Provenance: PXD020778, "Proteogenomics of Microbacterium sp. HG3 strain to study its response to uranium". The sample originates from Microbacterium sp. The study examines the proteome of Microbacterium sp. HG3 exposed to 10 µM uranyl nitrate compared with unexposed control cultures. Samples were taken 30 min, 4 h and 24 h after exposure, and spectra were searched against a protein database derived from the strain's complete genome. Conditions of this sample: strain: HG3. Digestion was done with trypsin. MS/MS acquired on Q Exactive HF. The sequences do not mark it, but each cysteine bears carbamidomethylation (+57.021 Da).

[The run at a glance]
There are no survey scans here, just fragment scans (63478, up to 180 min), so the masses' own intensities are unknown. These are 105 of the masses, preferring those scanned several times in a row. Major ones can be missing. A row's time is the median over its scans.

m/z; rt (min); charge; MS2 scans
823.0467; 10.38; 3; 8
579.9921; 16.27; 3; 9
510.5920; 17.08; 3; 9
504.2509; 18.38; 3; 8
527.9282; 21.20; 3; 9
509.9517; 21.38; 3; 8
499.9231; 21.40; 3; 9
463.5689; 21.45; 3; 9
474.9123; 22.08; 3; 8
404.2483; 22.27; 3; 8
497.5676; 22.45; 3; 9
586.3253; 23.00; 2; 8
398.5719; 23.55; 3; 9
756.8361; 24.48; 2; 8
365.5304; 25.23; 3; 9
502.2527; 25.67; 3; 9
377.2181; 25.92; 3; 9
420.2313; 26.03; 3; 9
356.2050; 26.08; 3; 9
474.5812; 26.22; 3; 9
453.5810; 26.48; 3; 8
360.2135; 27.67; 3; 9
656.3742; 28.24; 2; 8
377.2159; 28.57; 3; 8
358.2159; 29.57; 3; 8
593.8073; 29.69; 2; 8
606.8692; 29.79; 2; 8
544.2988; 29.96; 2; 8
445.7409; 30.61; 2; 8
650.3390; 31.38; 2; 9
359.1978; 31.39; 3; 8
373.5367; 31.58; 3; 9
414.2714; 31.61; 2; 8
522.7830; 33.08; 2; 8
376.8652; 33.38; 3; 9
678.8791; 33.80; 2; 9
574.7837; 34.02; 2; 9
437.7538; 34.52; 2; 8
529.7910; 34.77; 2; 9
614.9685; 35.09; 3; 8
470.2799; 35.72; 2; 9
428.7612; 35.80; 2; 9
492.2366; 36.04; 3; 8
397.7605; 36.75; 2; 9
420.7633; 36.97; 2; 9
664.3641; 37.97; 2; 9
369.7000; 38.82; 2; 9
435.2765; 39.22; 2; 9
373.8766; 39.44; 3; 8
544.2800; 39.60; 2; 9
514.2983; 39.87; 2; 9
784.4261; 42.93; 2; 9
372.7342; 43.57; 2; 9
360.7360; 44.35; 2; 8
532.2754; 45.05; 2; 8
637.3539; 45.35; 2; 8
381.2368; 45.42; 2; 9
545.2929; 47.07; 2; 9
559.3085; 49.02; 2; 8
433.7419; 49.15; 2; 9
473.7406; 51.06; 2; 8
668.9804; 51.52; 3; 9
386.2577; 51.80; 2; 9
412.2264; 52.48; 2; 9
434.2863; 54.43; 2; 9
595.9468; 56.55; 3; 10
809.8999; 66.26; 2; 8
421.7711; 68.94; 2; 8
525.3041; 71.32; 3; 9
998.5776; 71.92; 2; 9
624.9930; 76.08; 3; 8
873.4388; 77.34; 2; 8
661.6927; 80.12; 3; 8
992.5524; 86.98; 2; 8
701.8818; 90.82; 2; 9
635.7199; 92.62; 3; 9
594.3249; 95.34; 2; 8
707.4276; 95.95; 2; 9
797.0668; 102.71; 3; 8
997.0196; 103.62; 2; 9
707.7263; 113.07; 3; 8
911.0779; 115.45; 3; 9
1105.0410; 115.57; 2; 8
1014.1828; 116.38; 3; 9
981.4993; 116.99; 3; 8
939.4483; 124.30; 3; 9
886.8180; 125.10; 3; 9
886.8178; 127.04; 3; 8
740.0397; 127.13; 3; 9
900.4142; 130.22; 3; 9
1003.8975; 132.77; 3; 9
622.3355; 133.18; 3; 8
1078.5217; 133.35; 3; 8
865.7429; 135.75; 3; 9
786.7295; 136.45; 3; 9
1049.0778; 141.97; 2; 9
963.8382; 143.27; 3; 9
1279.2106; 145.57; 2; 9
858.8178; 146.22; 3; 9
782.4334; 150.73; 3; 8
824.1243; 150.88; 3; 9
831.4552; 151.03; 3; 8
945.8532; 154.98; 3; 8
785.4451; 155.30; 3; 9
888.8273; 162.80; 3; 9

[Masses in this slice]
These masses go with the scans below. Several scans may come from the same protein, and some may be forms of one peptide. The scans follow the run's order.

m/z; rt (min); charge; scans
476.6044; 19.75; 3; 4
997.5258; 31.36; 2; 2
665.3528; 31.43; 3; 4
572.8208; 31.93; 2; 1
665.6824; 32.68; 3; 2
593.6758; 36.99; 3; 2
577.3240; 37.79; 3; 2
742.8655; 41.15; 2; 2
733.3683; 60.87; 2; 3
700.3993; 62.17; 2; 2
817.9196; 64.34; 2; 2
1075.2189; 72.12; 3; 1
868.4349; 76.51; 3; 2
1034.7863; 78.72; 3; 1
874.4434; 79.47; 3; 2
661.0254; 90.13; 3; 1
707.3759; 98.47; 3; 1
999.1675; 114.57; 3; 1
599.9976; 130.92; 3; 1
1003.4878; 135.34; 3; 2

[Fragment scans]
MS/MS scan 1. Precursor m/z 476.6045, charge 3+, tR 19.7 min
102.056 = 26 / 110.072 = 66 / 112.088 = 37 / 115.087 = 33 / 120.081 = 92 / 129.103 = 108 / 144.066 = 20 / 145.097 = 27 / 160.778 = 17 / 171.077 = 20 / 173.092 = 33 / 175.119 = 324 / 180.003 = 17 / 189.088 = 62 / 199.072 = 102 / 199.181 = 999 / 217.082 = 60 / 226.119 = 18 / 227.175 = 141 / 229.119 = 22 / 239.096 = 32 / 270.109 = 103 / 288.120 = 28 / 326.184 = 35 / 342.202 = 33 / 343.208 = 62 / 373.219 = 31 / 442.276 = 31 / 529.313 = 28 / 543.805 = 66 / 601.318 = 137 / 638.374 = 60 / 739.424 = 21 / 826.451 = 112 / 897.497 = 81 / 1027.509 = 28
Assignment: LIDTAASTGRVPAR
Estimated confidence: 90%
Marked peaks: 112.088 imm R-NH3 | 145.097 internal TA-CO | 171.077 internal ST-H2O | 173.092 internal TA | 175.119 y1 | 189.088 internal ST | 199.072 internal DT-H2O | 199.181 a2 | 217.082 internal DT | 227.175 b2 | 229.119 internal ID | 270.109 internal DTA-H2O | 288.120 internal DTA | 326.184 y3-NH3 | 342.202 b3 | 343.208 y3 | 442.276 y4 | 543.805 y11++ | 601.318 y12++ | 638.374 y6-NH3 | 739.424 y7-NH3 | 826.451 y8-NH3 | 897.497 y9-NH3

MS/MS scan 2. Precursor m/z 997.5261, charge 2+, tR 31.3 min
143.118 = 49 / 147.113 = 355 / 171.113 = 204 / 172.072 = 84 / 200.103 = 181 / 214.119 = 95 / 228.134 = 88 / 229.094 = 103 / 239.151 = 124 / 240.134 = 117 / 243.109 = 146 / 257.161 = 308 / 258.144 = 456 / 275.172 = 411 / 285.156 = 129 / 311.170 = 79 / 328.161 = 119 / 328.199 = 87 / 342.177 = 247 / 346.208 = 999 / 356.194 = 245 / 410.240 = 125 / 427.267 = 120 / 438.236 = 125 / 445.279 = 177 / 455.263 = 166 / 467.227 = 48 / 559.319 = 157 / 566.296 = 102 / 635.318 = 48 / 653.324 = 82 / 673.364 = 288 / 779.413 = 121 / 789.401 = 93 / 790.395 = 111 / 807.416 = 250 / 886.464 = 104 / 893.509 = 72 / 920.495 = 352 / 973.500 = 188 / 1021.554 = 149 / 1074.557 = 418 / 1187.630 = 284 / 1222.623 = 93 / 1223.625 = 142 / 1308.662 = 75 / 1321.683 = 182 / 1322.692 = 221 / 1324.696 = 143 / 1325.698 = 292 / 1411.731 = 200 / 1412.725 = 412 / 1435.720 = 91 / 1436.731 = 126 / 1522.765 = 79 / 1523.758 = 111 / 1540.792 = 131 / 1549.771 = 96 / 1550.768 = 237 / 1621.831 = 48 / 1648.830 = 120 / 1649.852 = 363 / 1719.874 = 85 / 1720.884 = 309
Assignment: VAGNLQSHLTSNVNNVAQK
Estimated confidence: 99%
Marked peaks: 143.118 a2 | 147.113 y1 | 171.113 b2 | 172.072 internal GN | 200.103 internal AQ | 214.119 internal NV | 228.134 b3 | 229.094 internal NN | 243.109 internal AGN | 257.161 y2-H2O | 258.144 y2-NH3 | 275.172 y2 | 285.156 internal GNL | 328.161 internal NVN | 328.199 y3-H2O | 342.177 b4 | 346.208 y3 | 356.194 internal NLQ | 427.267 y4-H2O | 438.236 b5-NH3 | 445.279 y4 | 455.263 b5 | 559.319 y5 | 566.296 b6-NH3 | 653.324 b7-NH3 | 673.364 y6 | 779.413 a8 | 789.401 b8-H2O | 790.395 b8-NH3 | 807.416 b8 | 886.464 y8 | 920.495 b9 | 973.500 y9 | 1021.554 b10 | 1074.557 y10 | 1187.630 y11 | 1222.623 b12 | 1321.683 b13 | 1322.692 b13 13C | 1324.696 y12 | 1411.731 y13 | 1435.720 b14 | 1436.731 b14 13C | 1522.765 y14-NH3 | 1523.758 y14-NH3 13C | 1549.771 b15 | 1648.830 b16 | 1719.874 b17

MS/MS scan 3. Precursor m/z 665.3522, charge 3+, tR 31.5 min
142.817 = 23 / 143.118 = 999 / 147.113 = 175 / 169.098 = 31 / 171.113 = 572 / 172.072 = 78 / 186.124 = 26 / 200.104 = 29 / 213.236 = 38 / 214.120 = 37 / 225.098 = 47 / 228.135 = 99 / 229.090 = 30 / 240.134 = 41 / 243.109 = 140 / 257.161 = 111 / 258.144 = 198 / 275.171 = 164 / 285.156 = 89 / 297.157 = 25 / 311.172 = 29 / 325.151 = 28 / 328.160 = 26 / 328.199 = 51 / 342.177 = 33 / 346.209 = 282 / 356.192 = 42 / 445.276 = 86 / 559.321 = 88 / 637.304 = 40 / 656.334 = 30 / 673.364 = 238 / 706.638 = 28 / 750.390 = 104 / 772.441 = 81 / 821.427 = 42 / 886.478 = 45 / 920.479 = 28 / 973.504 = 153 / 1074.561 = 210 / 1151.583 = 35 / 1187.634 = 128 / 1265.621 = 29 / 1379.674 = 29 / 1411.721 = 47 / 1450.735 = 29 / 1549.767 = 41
The same neutral mass as scan 2, at another charge and at about the same time. The peaks in common include that scan's y4, y5, y6, y8, y9, y10, y11 and y13.
Assignment: VAGNLQSHLTSNVNNVAQK
Estimated confidence: 99%
Marked peaks: 143.118 a2 | 147.113 y1 | 171.113 b2 | 172.072 internal GN | 186.124 internal NV-CO | 200.104 internal AQ | 214.120 internal NV | 225.098 internal SH | 228.135 b3 | 243.109 internal AGN | 257.161 y2-H2O | 258.144 y2-NH3 | 275.171 y2 | 285.156 internal GNL | 325.151 b4-NH3 | 328.160 internal NVN | 328.199 y3-H2O | 342.177 b4 | 346.209 y3 | 356.192 internal NLQ | 445.276 y4 | 559.321 y5 | 656.334 y6-NH3 | 673.364 y6 | 772.441 y7 | 886.478 y8 | 973.504 y9 | 1074.561 y10 | 1187.634 y11 | 1411.721 y13 | 1549.767 b15

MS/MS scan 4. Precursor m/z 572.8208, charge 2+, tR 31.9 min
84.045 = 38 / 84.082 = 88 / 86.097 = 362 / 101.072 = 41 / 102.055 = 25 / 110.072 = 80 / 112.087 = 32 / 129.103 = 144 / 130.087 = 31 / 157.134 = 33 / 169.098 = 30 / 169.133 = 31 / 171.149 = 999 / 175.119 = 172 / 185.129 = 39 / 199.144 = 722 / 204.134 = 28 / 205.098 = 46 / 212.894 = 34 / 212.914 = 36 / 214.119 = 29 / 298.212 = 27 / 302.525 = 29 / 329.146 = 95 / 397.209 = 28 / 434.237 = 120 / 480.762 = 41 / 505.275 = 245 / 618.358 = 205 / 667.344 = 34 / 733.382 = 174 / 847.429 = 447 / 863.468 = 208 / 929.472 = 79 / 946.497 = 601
Assignment: VVVNDLAGTTR
Estimated confidence: 99%
Protein: GTPase Der (der, A0A4Y4BCM1, Microbacterium maritypicum)
Marked peaks: 86.097 imm L/I | 112.087 imm R-NH3 | 157.134 internal LA-CO | 171.149 a2 | 175.119 y1 | 185.129 internal LA | 199.144 b2 | 214.119 internal VN | 298.212 b3 | 329.146 internal VND | 434.237 y4 | 505.275 y5 | 618.358 y6 | 733.382 y7 | 847.429 y8 | 929.472 y9-NH3 | 946.497 y9

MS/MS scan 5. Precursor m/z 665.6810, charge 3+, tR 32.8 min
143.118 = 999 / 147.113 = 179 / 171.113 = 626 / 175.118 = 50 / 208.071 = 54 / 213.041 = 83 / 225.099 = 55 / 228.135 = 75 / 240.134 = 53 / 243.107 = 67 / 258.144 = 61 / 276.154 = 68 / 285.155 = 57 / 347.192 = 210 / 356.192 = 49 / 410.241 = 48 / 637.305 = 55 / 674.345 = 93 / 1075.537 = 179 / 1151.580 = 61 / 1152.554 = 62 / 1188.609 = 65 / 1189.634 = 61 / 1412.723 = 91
Compared with scan 2, this peptide measures about 0.98 Da heavier. Shared peaks include scan 2's b2, b3 and y1. Moved by the same mass: scan 2's y2 to 276.154, y3 to 347.192, y6 to 674.345, y10 to 1075.537, y11 to 1188.609.
Assignment: VAGNLQSHLTSNVNNVAQ(+0.98)K
Estimated confidence: 98%
Marked peaks: 143.118 a2 | 147.113 y1 | 171.113 b2 | 225.099 internal SH | 228.135 b3 | 243.107 internal AGN | 258.144 y2-H2O | 276.154 y2 | 285.155 internal GNL | 347.192 y3 | 356.192 internal NLQ | 674.345 y6 | 1075.537 y10 | 1188.609 y11

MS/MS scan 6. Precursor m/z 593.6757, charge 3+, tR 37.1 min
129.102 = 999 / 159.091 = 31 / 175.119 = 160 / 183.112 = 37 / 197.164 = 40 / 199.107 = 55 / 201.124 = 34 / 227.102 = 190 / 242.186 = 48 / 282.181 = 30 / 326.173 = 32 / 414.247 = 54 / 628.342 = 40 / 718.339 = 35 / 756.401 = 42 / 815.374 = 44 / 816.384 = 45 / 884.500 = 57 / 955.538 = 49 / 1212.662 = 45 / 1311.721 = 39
Assignment: KLPEVSAVAKQEIGGPR
Estimated confidence: 99%
Protein: GTPase Der (der, A0A4Y4BCM1, Microbacterium maritypicum)
Marked peaks: 175.119 y1 | 242.186 b2 | 326.173 internal PEV | 628.342 y6 | 756.401 y7 | 884.500 y8 | 955.538 y9 | 1212.662 y12 | 1311.721 y13

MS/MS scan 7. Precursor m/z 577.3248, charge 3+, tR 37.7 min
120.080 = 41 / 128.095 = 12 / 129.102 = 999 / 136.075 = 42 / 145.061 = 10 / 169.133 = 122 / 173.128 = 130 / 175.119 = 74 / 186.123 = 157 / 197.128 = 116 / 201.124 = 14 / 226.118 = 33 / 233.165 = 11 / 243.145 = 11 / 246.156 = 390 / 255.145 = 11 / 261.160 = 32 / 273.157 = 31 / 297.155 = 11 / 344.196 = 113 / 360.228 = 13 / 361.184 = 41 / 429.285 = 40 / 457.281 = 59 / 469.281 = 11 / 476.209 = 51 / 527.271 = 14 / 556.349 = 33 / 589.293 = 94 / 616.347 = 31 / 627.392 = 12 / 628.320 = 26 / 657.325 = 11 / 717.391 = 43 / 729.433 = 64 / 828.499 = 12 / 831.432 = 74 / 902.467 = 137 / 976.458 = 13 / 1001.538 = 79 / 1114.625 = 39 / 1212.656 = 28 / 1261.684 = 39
Assignment: SGKPVFLVANKIDDAR
Estimated confidence: 99%
Protein: GTPase Der (der, A0A4Y4BCM1, Microbacterium maritypicum)
Marked peaks: 120.080 imm F | 145.061 b2 | 175.119 y1 | 246.156 y2 | 255.145 b3-H2O | 273.157 b3 | 344.196 internal PVF | 360.228 internal VFL | 361.184 y3 | 457.281 internal PVFL | 469.281 b5 | 476.209 y4 | 556.349 internal PVFLV | 589.293 y5 | 616.347 b6 | 717.391 y6 | 729.433 b7 | 828.499 b8 | 831.432 y7 | 902.467 y8 | 1001.538 y9 | 1114.625 y10 | 1261.684 y11

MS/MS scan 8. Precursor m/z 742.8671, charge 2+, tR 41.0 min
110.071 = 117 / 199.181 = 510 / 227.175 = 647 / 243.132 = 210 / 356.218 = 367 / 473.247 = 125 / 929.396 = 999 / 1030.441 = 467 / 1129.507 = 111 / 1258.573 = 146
Assignment: ILEVTPDEDGSPGR
Estimated confidence: 90%
Marked peaks: 199.181 a2 | 227.175 b2 | 243.132 internal LE | 356.218 b3 | 473.247 y5 | 929.396 y9 | 1030.441 y10 | 1129.507 y11

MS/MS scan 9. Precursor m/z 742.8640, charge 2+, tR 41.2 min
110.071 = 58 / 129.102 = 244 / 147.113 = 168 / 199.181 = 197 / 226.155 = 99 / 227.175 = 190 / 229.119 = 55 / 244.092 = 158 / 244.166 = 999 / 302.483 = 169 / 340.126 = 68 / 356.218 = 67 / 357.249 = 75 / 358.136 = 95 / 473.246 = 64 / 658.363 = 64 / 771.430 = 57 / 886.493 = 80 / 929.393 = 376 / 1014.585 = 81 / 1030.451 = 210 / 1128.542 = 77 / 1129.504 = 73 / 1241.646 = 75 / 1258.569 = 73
The same precursor as scan 8 and at about the same time. Shared peaks include scan 8's b2, b3, y5, y9, y10 and y11.
Assignment: ILEVTPDEDGSPGR
Estimated confidence: 90%
Marked peaks: 199.181 a2 | 227.175 b2 | 356.218 b3 | 473.246 y5 | 929.393 y9 | 1030.451 y10 | 1129.504 y11 | 1258.569 y12
Likely also present: ENNLKEVSVDIPK/2 at m/z 742.90, with 147.113 y1 | 244.092 b2 | 244.166 y2 | 357.249 y3 | 358.136 b3 | 886.493 y8 | 1014.585 y9

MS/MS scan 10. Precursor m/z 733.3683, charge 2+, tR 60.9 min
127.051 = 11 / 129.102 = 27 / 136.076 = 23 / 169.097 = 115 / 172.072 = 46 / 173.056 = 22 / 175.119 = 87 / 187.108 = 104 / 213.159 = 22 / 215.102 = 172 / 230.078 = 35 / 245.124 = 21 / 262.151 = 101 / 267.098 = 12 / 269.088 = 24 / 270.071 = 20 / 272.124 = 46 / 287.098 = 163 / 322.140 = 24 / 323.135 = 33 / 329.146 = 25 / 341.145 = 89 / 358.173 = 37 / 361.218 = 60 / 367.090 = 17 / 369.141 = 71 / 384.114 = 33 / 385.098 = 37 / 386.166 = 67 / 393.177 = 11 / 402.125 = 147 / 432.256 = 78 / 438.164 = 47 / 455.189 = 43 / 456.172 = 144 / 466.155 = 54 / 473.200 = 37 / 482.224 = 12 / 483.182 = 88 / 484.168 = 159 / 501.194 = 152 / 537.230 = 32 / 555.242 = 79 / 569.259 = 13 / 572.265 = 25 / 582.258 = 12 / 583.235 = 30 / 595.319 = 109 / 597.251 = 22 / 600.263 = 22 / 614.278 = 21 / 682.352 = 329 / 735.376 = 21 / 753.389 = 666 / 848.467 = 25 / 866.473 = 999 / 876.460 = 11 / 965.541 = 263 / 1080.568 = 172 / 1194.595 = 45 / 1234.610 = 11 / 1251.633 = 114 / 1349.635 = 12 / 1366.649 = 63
Assignment: VDGNDVLASYAVSR
Estimated confidence: 99%
Protein: 2-oxoisovalerate dehydrogenase subunit alpha (MLI01_03240, A0A4Y4B3I6, Microbacterium maritypicum)
Marked peaks: 136.076 imm Y | 172.072 internal GN | 173.056 internal DG | 175.119 y1 | 187.108 a2 | 213.159 internal VL | 215.102 b2 | 230.078 internal ND | 245.124 y2-NH3 | 262.151 y2 | 272.124 b3 | 287.098 internal DGN | 322.140 internal ASY | 329.146 internal NDV | 358.173 a4 | 361.218 y3 | 369.141 b4-NH3 | 386.166 b4 | 393.177 internal ASYA | 402.125 internal DGND | 432.256 y4 | 473.200 a5 | 483.182 b5-H2O | 484.168 b5-NH3 | 501.194 b5 | 572.265 a6 | 583.235 b6-NH3 | 595.319 y5 | 600.263 b6 | 682.352 y6 | 735.376 y7-H2O | 753.389 y7 | 848.467 y8-H2O | 866.473 y8 | 965.541 y9 | 1080.568 y10 | 1234.610 y12-NH3 | 1251.633 y12 | 1349.635 y13-NH3 | 1366.649 y13

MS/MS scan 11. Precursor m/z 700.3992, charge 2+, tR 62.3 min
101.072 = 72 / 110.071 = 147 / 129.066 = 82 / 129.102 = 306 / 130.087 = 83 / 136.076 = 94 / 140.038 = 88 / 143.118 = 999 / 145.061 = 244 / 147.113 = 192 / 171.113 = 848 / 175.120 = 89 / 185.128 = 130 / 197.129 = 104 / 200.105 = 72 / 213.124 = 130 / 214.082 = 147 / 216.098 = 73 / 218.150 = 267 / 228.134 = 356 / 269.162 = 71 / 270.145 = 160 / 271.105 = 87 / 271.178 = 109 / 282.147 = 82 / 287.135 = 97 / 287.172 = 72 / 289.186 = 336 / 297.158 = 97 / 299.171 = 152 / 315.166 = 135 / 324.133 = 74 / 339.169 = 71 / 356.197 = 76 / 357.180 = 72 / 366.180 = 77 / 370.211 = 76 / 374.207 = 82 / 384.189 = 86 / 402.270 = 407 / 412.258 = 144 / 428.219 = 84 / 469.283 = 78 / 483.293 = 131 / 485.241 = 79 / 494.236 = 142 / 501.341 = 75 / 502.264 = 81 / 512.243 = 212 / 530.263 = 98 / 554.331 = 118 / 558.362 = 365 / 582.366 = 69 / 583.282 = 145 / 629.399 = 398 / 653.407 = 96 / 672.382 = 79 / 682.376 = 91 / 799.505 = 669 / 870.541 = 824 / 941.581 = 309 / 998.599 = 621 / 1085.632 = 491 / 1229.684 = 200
Assignment: GLGSSGAAVAAGVLAAK
Estimated confidence: 99%
Protein: Homoserine kinase (thrB, A0AAJ5V917, Microbacterium maritypicum)
Marked peaks: 101.072 internal GA-CO | 129.066 internal GA | 129.102 y1-H2O | 130.087 y1-NH3 | 143.118 a2 | 145.061 internal GS | 147.113 y1 | 171.113 b2 | 185.128 internal LA | 200.105 internal GAA | 216.098 internal SGA | 218.150 y2 | 228.134 b3 | 271.178 y3-H2O | 287.135 internal SGAA | 287.172 a4 | 289.186 y3 | 297.158 b4-H2O | 299.171 internal GAAV | 315.166 b4 | 384.189 b5-H2O | 402.270 y4 | 501.341 y5 | 512.243 b7-H2O | 558.362 y6 | 583.282 b8-H2O | 629.399 y7 | 799.505 y9 | 870.541 y10 | 941.581 y11 | 998.599 y12 | 1085.632 y13 | 1229.684 y15

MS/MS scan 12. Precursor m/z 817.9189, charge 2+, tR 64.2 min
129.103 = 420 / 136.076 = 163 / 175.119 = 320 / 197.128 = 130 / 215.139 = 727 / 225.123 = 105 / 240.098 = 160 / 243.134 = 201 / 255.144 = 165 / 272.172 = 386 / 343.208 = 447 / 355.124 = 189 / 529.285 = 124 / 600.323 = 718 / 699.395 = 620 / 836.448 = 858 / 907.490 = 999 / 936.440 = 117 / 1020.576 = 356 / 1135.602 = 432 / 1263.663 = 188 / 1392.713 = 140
Assignment: EIEQDLAHVAWAPR
Estimated confidence: 99%
Protein: GTPase Der (der, A0A4Y4BCM1, Microbacterium maritypicum)
Marked peaks: 175.119 y1 | 215.139 a2 | 225.123 b2-H2O | 243.134 b2 | 255.144 y2-NH3 | 272.172 y2 | 343.208 y3 | 529.285 y4 | 600.323 y5 | 699.395 y6 | 836.448 y7 | 907.490 y8 | 936.440 b8 | 1020.576 y9 | 1135.602 y10 | 1263.663 y11 | 1392.713 y12

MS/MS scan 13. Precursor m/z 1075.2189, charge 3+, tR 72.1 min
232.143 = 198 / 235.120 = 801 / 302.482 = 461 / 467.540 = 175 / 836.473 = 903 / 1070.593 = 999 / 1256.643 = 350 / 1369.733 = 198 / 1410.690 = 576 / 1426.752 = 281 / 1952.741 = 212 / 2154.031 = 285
Assignment: IDDARQEPETAALWSLGLGEPHPVSAIHGR with an M+1 precursor
Estimated confidence: 60%
Protein: GTPase Der (der, A0A4Y4BCM1, Microbacterium maritypicum), if the peptide is right
Marked peaks: 232.143 y2 | 235.120 internal PH | 836.473 y8 | 1070.593 y10 | 1256.643 y12 | 1369.733 y13 | 1410.690 b13 | 1426.752 y14

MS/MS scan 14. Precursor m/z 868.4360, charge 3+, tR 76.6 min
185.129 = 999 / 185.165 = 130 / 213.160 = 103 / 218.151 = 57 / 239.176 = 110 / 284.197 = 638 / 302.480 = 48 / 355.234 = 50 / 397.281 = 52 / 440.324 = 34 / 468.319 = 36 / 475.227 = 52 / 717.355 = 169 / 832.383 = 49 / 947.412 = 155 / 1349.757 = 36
Assignment: ALVLAFNKWDRLNDDDLENADR
Estimated confidence: 90%
Protein: GTPase Der (der, A0A4Y4BCM1, Microbacterium maritypicum)
Marked peaks: 185.129 b2 | 185.165 internal LV-CO | 213.160 internal LV | 284.197 b3 | 397.281 b4 | 440.324 a5 | 468.319 b5 | 475.227 y4 | 717.355 y6 | 832.383 y7 | 947.412 y8

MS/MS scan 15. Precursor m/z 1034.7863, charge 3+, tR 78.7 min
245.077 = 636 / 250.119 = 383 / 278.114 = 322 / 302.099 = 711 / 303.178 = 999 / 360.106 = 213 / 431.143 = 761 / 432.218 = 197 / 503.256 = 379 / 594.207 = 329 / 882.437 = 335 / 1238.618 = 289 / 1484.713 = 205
Assignment: ADDEYEGGPDQLAEKMDQLDEHLAEQR
Estimated confidence: 90%
Protein: GTPase Der (der, A0A4Y4BCM1, Microbacterium maritypicum)
Marked peaks: 245.077 internal DE | 302.099 b3 | 303.178 y2 | 360.106 internal DDE | 431.143 b4 | 432.218 y3 | 503.256 y4 | 594.207 b5 | 882.437 y7 | 1238.618 y10

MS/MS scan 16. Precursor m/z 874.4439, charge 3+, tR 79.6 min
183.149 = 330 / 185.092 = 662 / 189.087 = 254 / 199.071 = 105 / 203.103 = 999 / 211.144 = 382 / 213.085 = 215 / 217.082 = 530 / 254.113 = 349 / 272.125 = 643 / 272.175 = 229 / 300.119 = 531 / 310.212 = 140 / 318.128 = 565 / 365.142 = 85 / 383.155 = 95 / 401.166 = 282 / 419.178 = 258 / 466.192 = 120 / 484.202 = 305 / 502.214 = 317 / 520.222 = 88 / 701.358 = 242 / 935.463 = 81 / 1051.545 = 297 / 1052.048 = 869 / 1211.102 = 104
Assignment: TTSETPLVSVLDETGRYAPSAAAER
Estimated confidence: 60%
Protein: 2-oxoisovalerate dehydrogenase subunit alpha (MLI01_03240, A0A4Y4B3I6, Microbacterium maritypicum), if the peptide is right
Marked peaks: 183.149 internal PL-CO | 185.092 b2-H2O | 189.087 internal TS | 199.071 internal SE-H2O | 203.103 b2 | 211.144 internal PL | 217.082 internal SE | 272.125 b3-H2O | 300.119 internal TSE-H2O | 310.212 internal PLV | 318.128 internal TSE | 401.166 b4-H2O | 419.178 b4 | 502.214 b5-H2O | 520.222 b5 | 701.358 y7 | 935.463 y9 | 1051.545 y20++

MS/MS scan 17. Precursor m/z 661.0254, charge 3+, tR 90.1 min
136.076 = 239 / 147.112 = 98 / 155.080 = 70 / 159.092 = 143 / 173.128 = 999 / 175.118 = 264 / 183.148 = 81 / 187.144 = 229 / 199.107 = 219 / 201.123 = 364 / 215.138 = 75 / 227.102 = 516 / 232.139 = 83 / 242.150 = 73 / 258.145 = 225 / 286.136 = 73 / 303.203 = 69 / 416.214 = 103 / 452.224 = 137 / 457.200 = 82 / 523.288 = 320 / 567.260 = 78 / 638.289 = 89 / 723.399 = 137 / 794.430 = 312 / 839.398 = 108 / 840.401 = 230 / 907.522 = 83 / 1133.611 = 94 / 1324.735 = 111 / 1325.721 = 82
Assignment: ITSNIFTAPEIATVGYGVK
Estimated confidence: 99%
Marked peaks: 136.076 imm Y | 147.112 y1 | 187.144 a2 | 215.138 b2 | 258.145 internal TVG | 303.203 y3 | 416.214 b4 | 523.288 y5 | 723.399 y7 | 794.430 y8 | 907.522 y9 | 1133.611 y11

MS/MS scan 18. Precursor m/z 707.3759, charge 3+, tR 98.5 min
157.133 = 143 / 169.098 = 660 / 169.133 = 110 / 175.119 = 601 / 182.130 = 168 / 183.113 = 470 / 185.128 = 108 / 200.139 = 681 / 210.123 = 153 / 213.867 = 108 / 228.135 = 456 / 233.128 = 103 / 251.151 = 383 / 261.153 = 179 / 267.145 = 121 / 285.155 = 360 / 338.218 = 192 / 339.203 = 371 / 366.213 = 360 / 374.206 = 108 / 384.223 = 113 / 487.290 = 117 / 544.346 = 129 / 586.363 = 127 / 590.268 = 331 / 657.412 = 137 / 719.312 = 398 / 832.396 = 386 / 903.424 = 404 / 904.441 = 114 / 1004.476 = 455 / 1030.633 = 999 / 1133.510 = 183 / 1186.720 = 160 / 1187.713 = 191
Assignment: HLDKLVPALETALENWDR
Estimated confidence: 90%
Protein: GTPase Der (der, A0A4Y4BCM1, Microbacterium maritypicum)
Marked peaks: 175.119 y1 | 251.151 b2 | 590.268 y4 | 719.312 y5 | 832.396 y6 | 903.424 y7 | 1004.476 y8 | 1133.510 y9

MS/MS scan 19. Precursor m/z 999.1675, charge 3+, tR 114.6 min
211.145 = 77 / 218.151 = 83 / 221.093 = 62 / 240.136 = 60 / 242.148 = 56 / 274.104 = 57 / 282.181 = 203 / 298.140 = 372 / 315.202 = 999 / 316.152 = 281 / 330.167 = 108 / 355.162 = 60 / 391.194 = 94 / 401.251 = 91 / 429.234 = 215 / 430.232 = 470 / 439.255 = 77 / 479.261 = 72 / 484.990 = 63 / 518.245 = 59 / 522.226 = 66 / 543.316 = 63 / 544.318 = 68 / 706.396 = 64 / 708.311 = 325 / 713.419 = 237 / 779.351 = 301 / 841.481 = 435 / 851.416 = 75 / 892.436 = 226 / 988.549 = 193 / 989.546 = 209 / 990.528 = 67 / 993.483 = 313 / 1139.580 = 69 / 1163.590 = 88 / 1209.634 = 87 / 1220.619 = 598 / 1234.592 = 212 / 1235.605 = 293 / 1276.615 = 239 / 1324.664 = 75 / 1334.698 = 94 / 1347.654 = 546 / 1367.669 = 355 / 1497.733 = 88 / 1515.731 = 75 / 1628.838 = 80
Assignment: LATELEGHPDNVAPALFGGLTIAWMSER
Estimated confidence: 99%
Protein: Homoserine kinase (thrB, A0AAJ5V917, Microbacterium maritypicum)
Marked peaks: 240.136 internal APA | 282.181 internal PAL | 391.194 y3 | 522.226 y4 | 708.311 y5 | 779.351 y6 | 851.416 b8 | 892.436 y7 | 993.483 y8 | 1163.590 y10 | 1220.619 y11 | 1234.592 y23++ | 1276.615 b12 | 1347.654 b13 | 1367.669 y12 | 1497.733 b15-H2O | 1515.731 b15 | 1628.838 b16
Likely also present: VSELPAGQGLNAATGEYVDMFGAGIIDPAK/3 at m/z 997.83, with 218.151 y2 | 315.202 y3 | 316.152 b3 | 429.234 b4 | 430.232 y4 | 543.316 y5 | 713.419 y7 | 841.481 y9 | 988.549 y10

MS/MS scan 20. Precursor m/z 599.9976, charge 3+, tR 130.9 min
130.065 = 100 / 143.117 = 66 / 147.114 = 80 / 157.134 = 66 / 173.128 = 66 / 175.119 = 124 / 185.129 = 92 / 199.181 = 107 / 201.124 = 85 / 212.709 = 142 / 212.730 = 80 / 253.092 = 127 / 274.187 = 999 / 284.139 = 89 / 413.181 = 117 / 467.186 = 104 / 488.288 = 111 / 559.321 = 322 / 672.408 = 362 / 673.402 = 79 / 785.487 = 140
Assignment: VTDTPWEALLLAVDVR
Estimated confidence: 90%
Protein: Homoserine kinase (thrB, A0AAJ5V917, Microbacterium maritypicum)
Marked peaks: 157.134 internal AL-CO | 173.128 a2 | 175.119 y1 | 185.129 internal AL | 201.124 b2 | 274.187 y2 | 284.139 internal PW | 413.181 internal PWE | 488.288 y4 | 559.321 y5 | 672.408 y6 | 785.487 y7

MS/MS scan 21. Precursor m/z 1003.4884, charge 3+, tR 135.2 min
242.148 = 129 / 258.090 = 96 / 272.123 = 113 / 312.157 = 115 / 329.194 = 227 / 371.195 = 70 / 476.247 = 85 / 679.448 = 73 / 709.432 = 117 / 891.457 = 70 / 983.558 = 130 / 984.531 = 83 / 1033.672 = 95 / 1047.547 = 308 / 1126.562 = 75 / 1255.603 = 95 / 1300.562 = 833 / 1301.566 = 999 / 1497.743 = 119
Assignment: AEAVTDFIHAAELAGLVPCFFSADEATR
Estimated confidence: 60%
Protein: DUF2156 domain-containing protein (PWF71_13900, A0AAJ5V922, Microbacterium maritypicum), if the peptide is right
Marked peaks: 272.123 b3 | 329.194 y3-H2O | 371.195 b4 | 476.247 y4 | 1126.562 b11 | 1255.603 b12 | 1300.562 y11 | 1301.566 y11 13C

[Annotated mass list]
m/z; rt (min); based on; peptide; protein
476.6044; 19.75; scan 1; LIDTAASTGRVPAR; -
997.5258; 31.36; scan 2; VAGNLQSHLTSNVNNVAQK; -
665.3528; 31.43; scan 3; VAGNLQSHLTSNVNNVAQK; -
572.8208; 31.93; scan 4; VVVNDLAGTTR; der
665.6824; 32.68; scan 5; VAGNLQSHLTSNVNNVAQ(+0.98)K; -
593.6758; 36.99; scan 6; KLPEVSAVAKQEIGGPR; der
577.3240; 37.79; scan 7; SGKPVFLVANKIDDAR; der
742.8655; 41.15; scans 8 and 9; ILEVTPDEDGSPGR; -
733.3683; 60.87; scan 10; VDGNDVLASYAVSR; 2-oxoisovalerate dehydrogenase subunit alpha (A0A4Y4B3I6)
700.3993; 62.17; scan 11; GLGSSGAAVAAGVLAAK; thrB
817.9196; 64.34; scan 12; EIEQDLAHVAWAPR; der
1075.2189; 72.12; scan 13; IDDARQEPETAALWSLGLGEPHPVSAIHGR with an M+1 precursor (uncertain); der, if the peptide is right
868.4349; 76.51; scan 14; ALVLAFNKWDRLNDDDLENADR; der
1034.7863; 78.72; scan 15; ADDEYEGGPDQLAEKMDQLDEHLAEQR; der
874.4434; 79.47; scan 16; TTSETPLVSVLDETGRYAPSAAAER (uncertain); 2-oxoisovalerate dehydrogenase subunit alpha (A0A4Y4B3I6), if the peptide is right
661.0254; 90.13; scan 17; ITSNIFTAPEIATVGYGVK; -
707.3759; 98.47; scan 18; HLDKLVPALETALENWDR; der
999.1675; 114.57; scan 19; LATELEGHPDNVAPALFGGLTIAWMSER; thrB
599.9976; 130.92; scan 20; VTDTPWEALLLAVDVR; thrB
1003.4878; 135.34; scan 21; AEAVTDFIHAAELAGLVPCFFSADEATR (uncertain); DUF2156 domain-containing protein (A0AAJ5V922), if the peptide is right

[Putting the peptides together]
- Scans 4, 6, 7, 12, 14, 15 and 18: 7 peptides of GTPase Der (der, A0A4Y4BCM1, Microbacterium maritypicum). These scans cover residues 2-28, 172-187, 224-240, 265-275, 352-373, 380-393 and 403-420 of its 506 residues. Scan 13 may belong here too.
- Scans 11, 19 and 20: 3 peptides of Homoserine kinase (thrB, A0AAJ5V917, Microbacterium maritypicum). These scans cover residues 107-123, 140-167 and 293-308 of its 320 residues.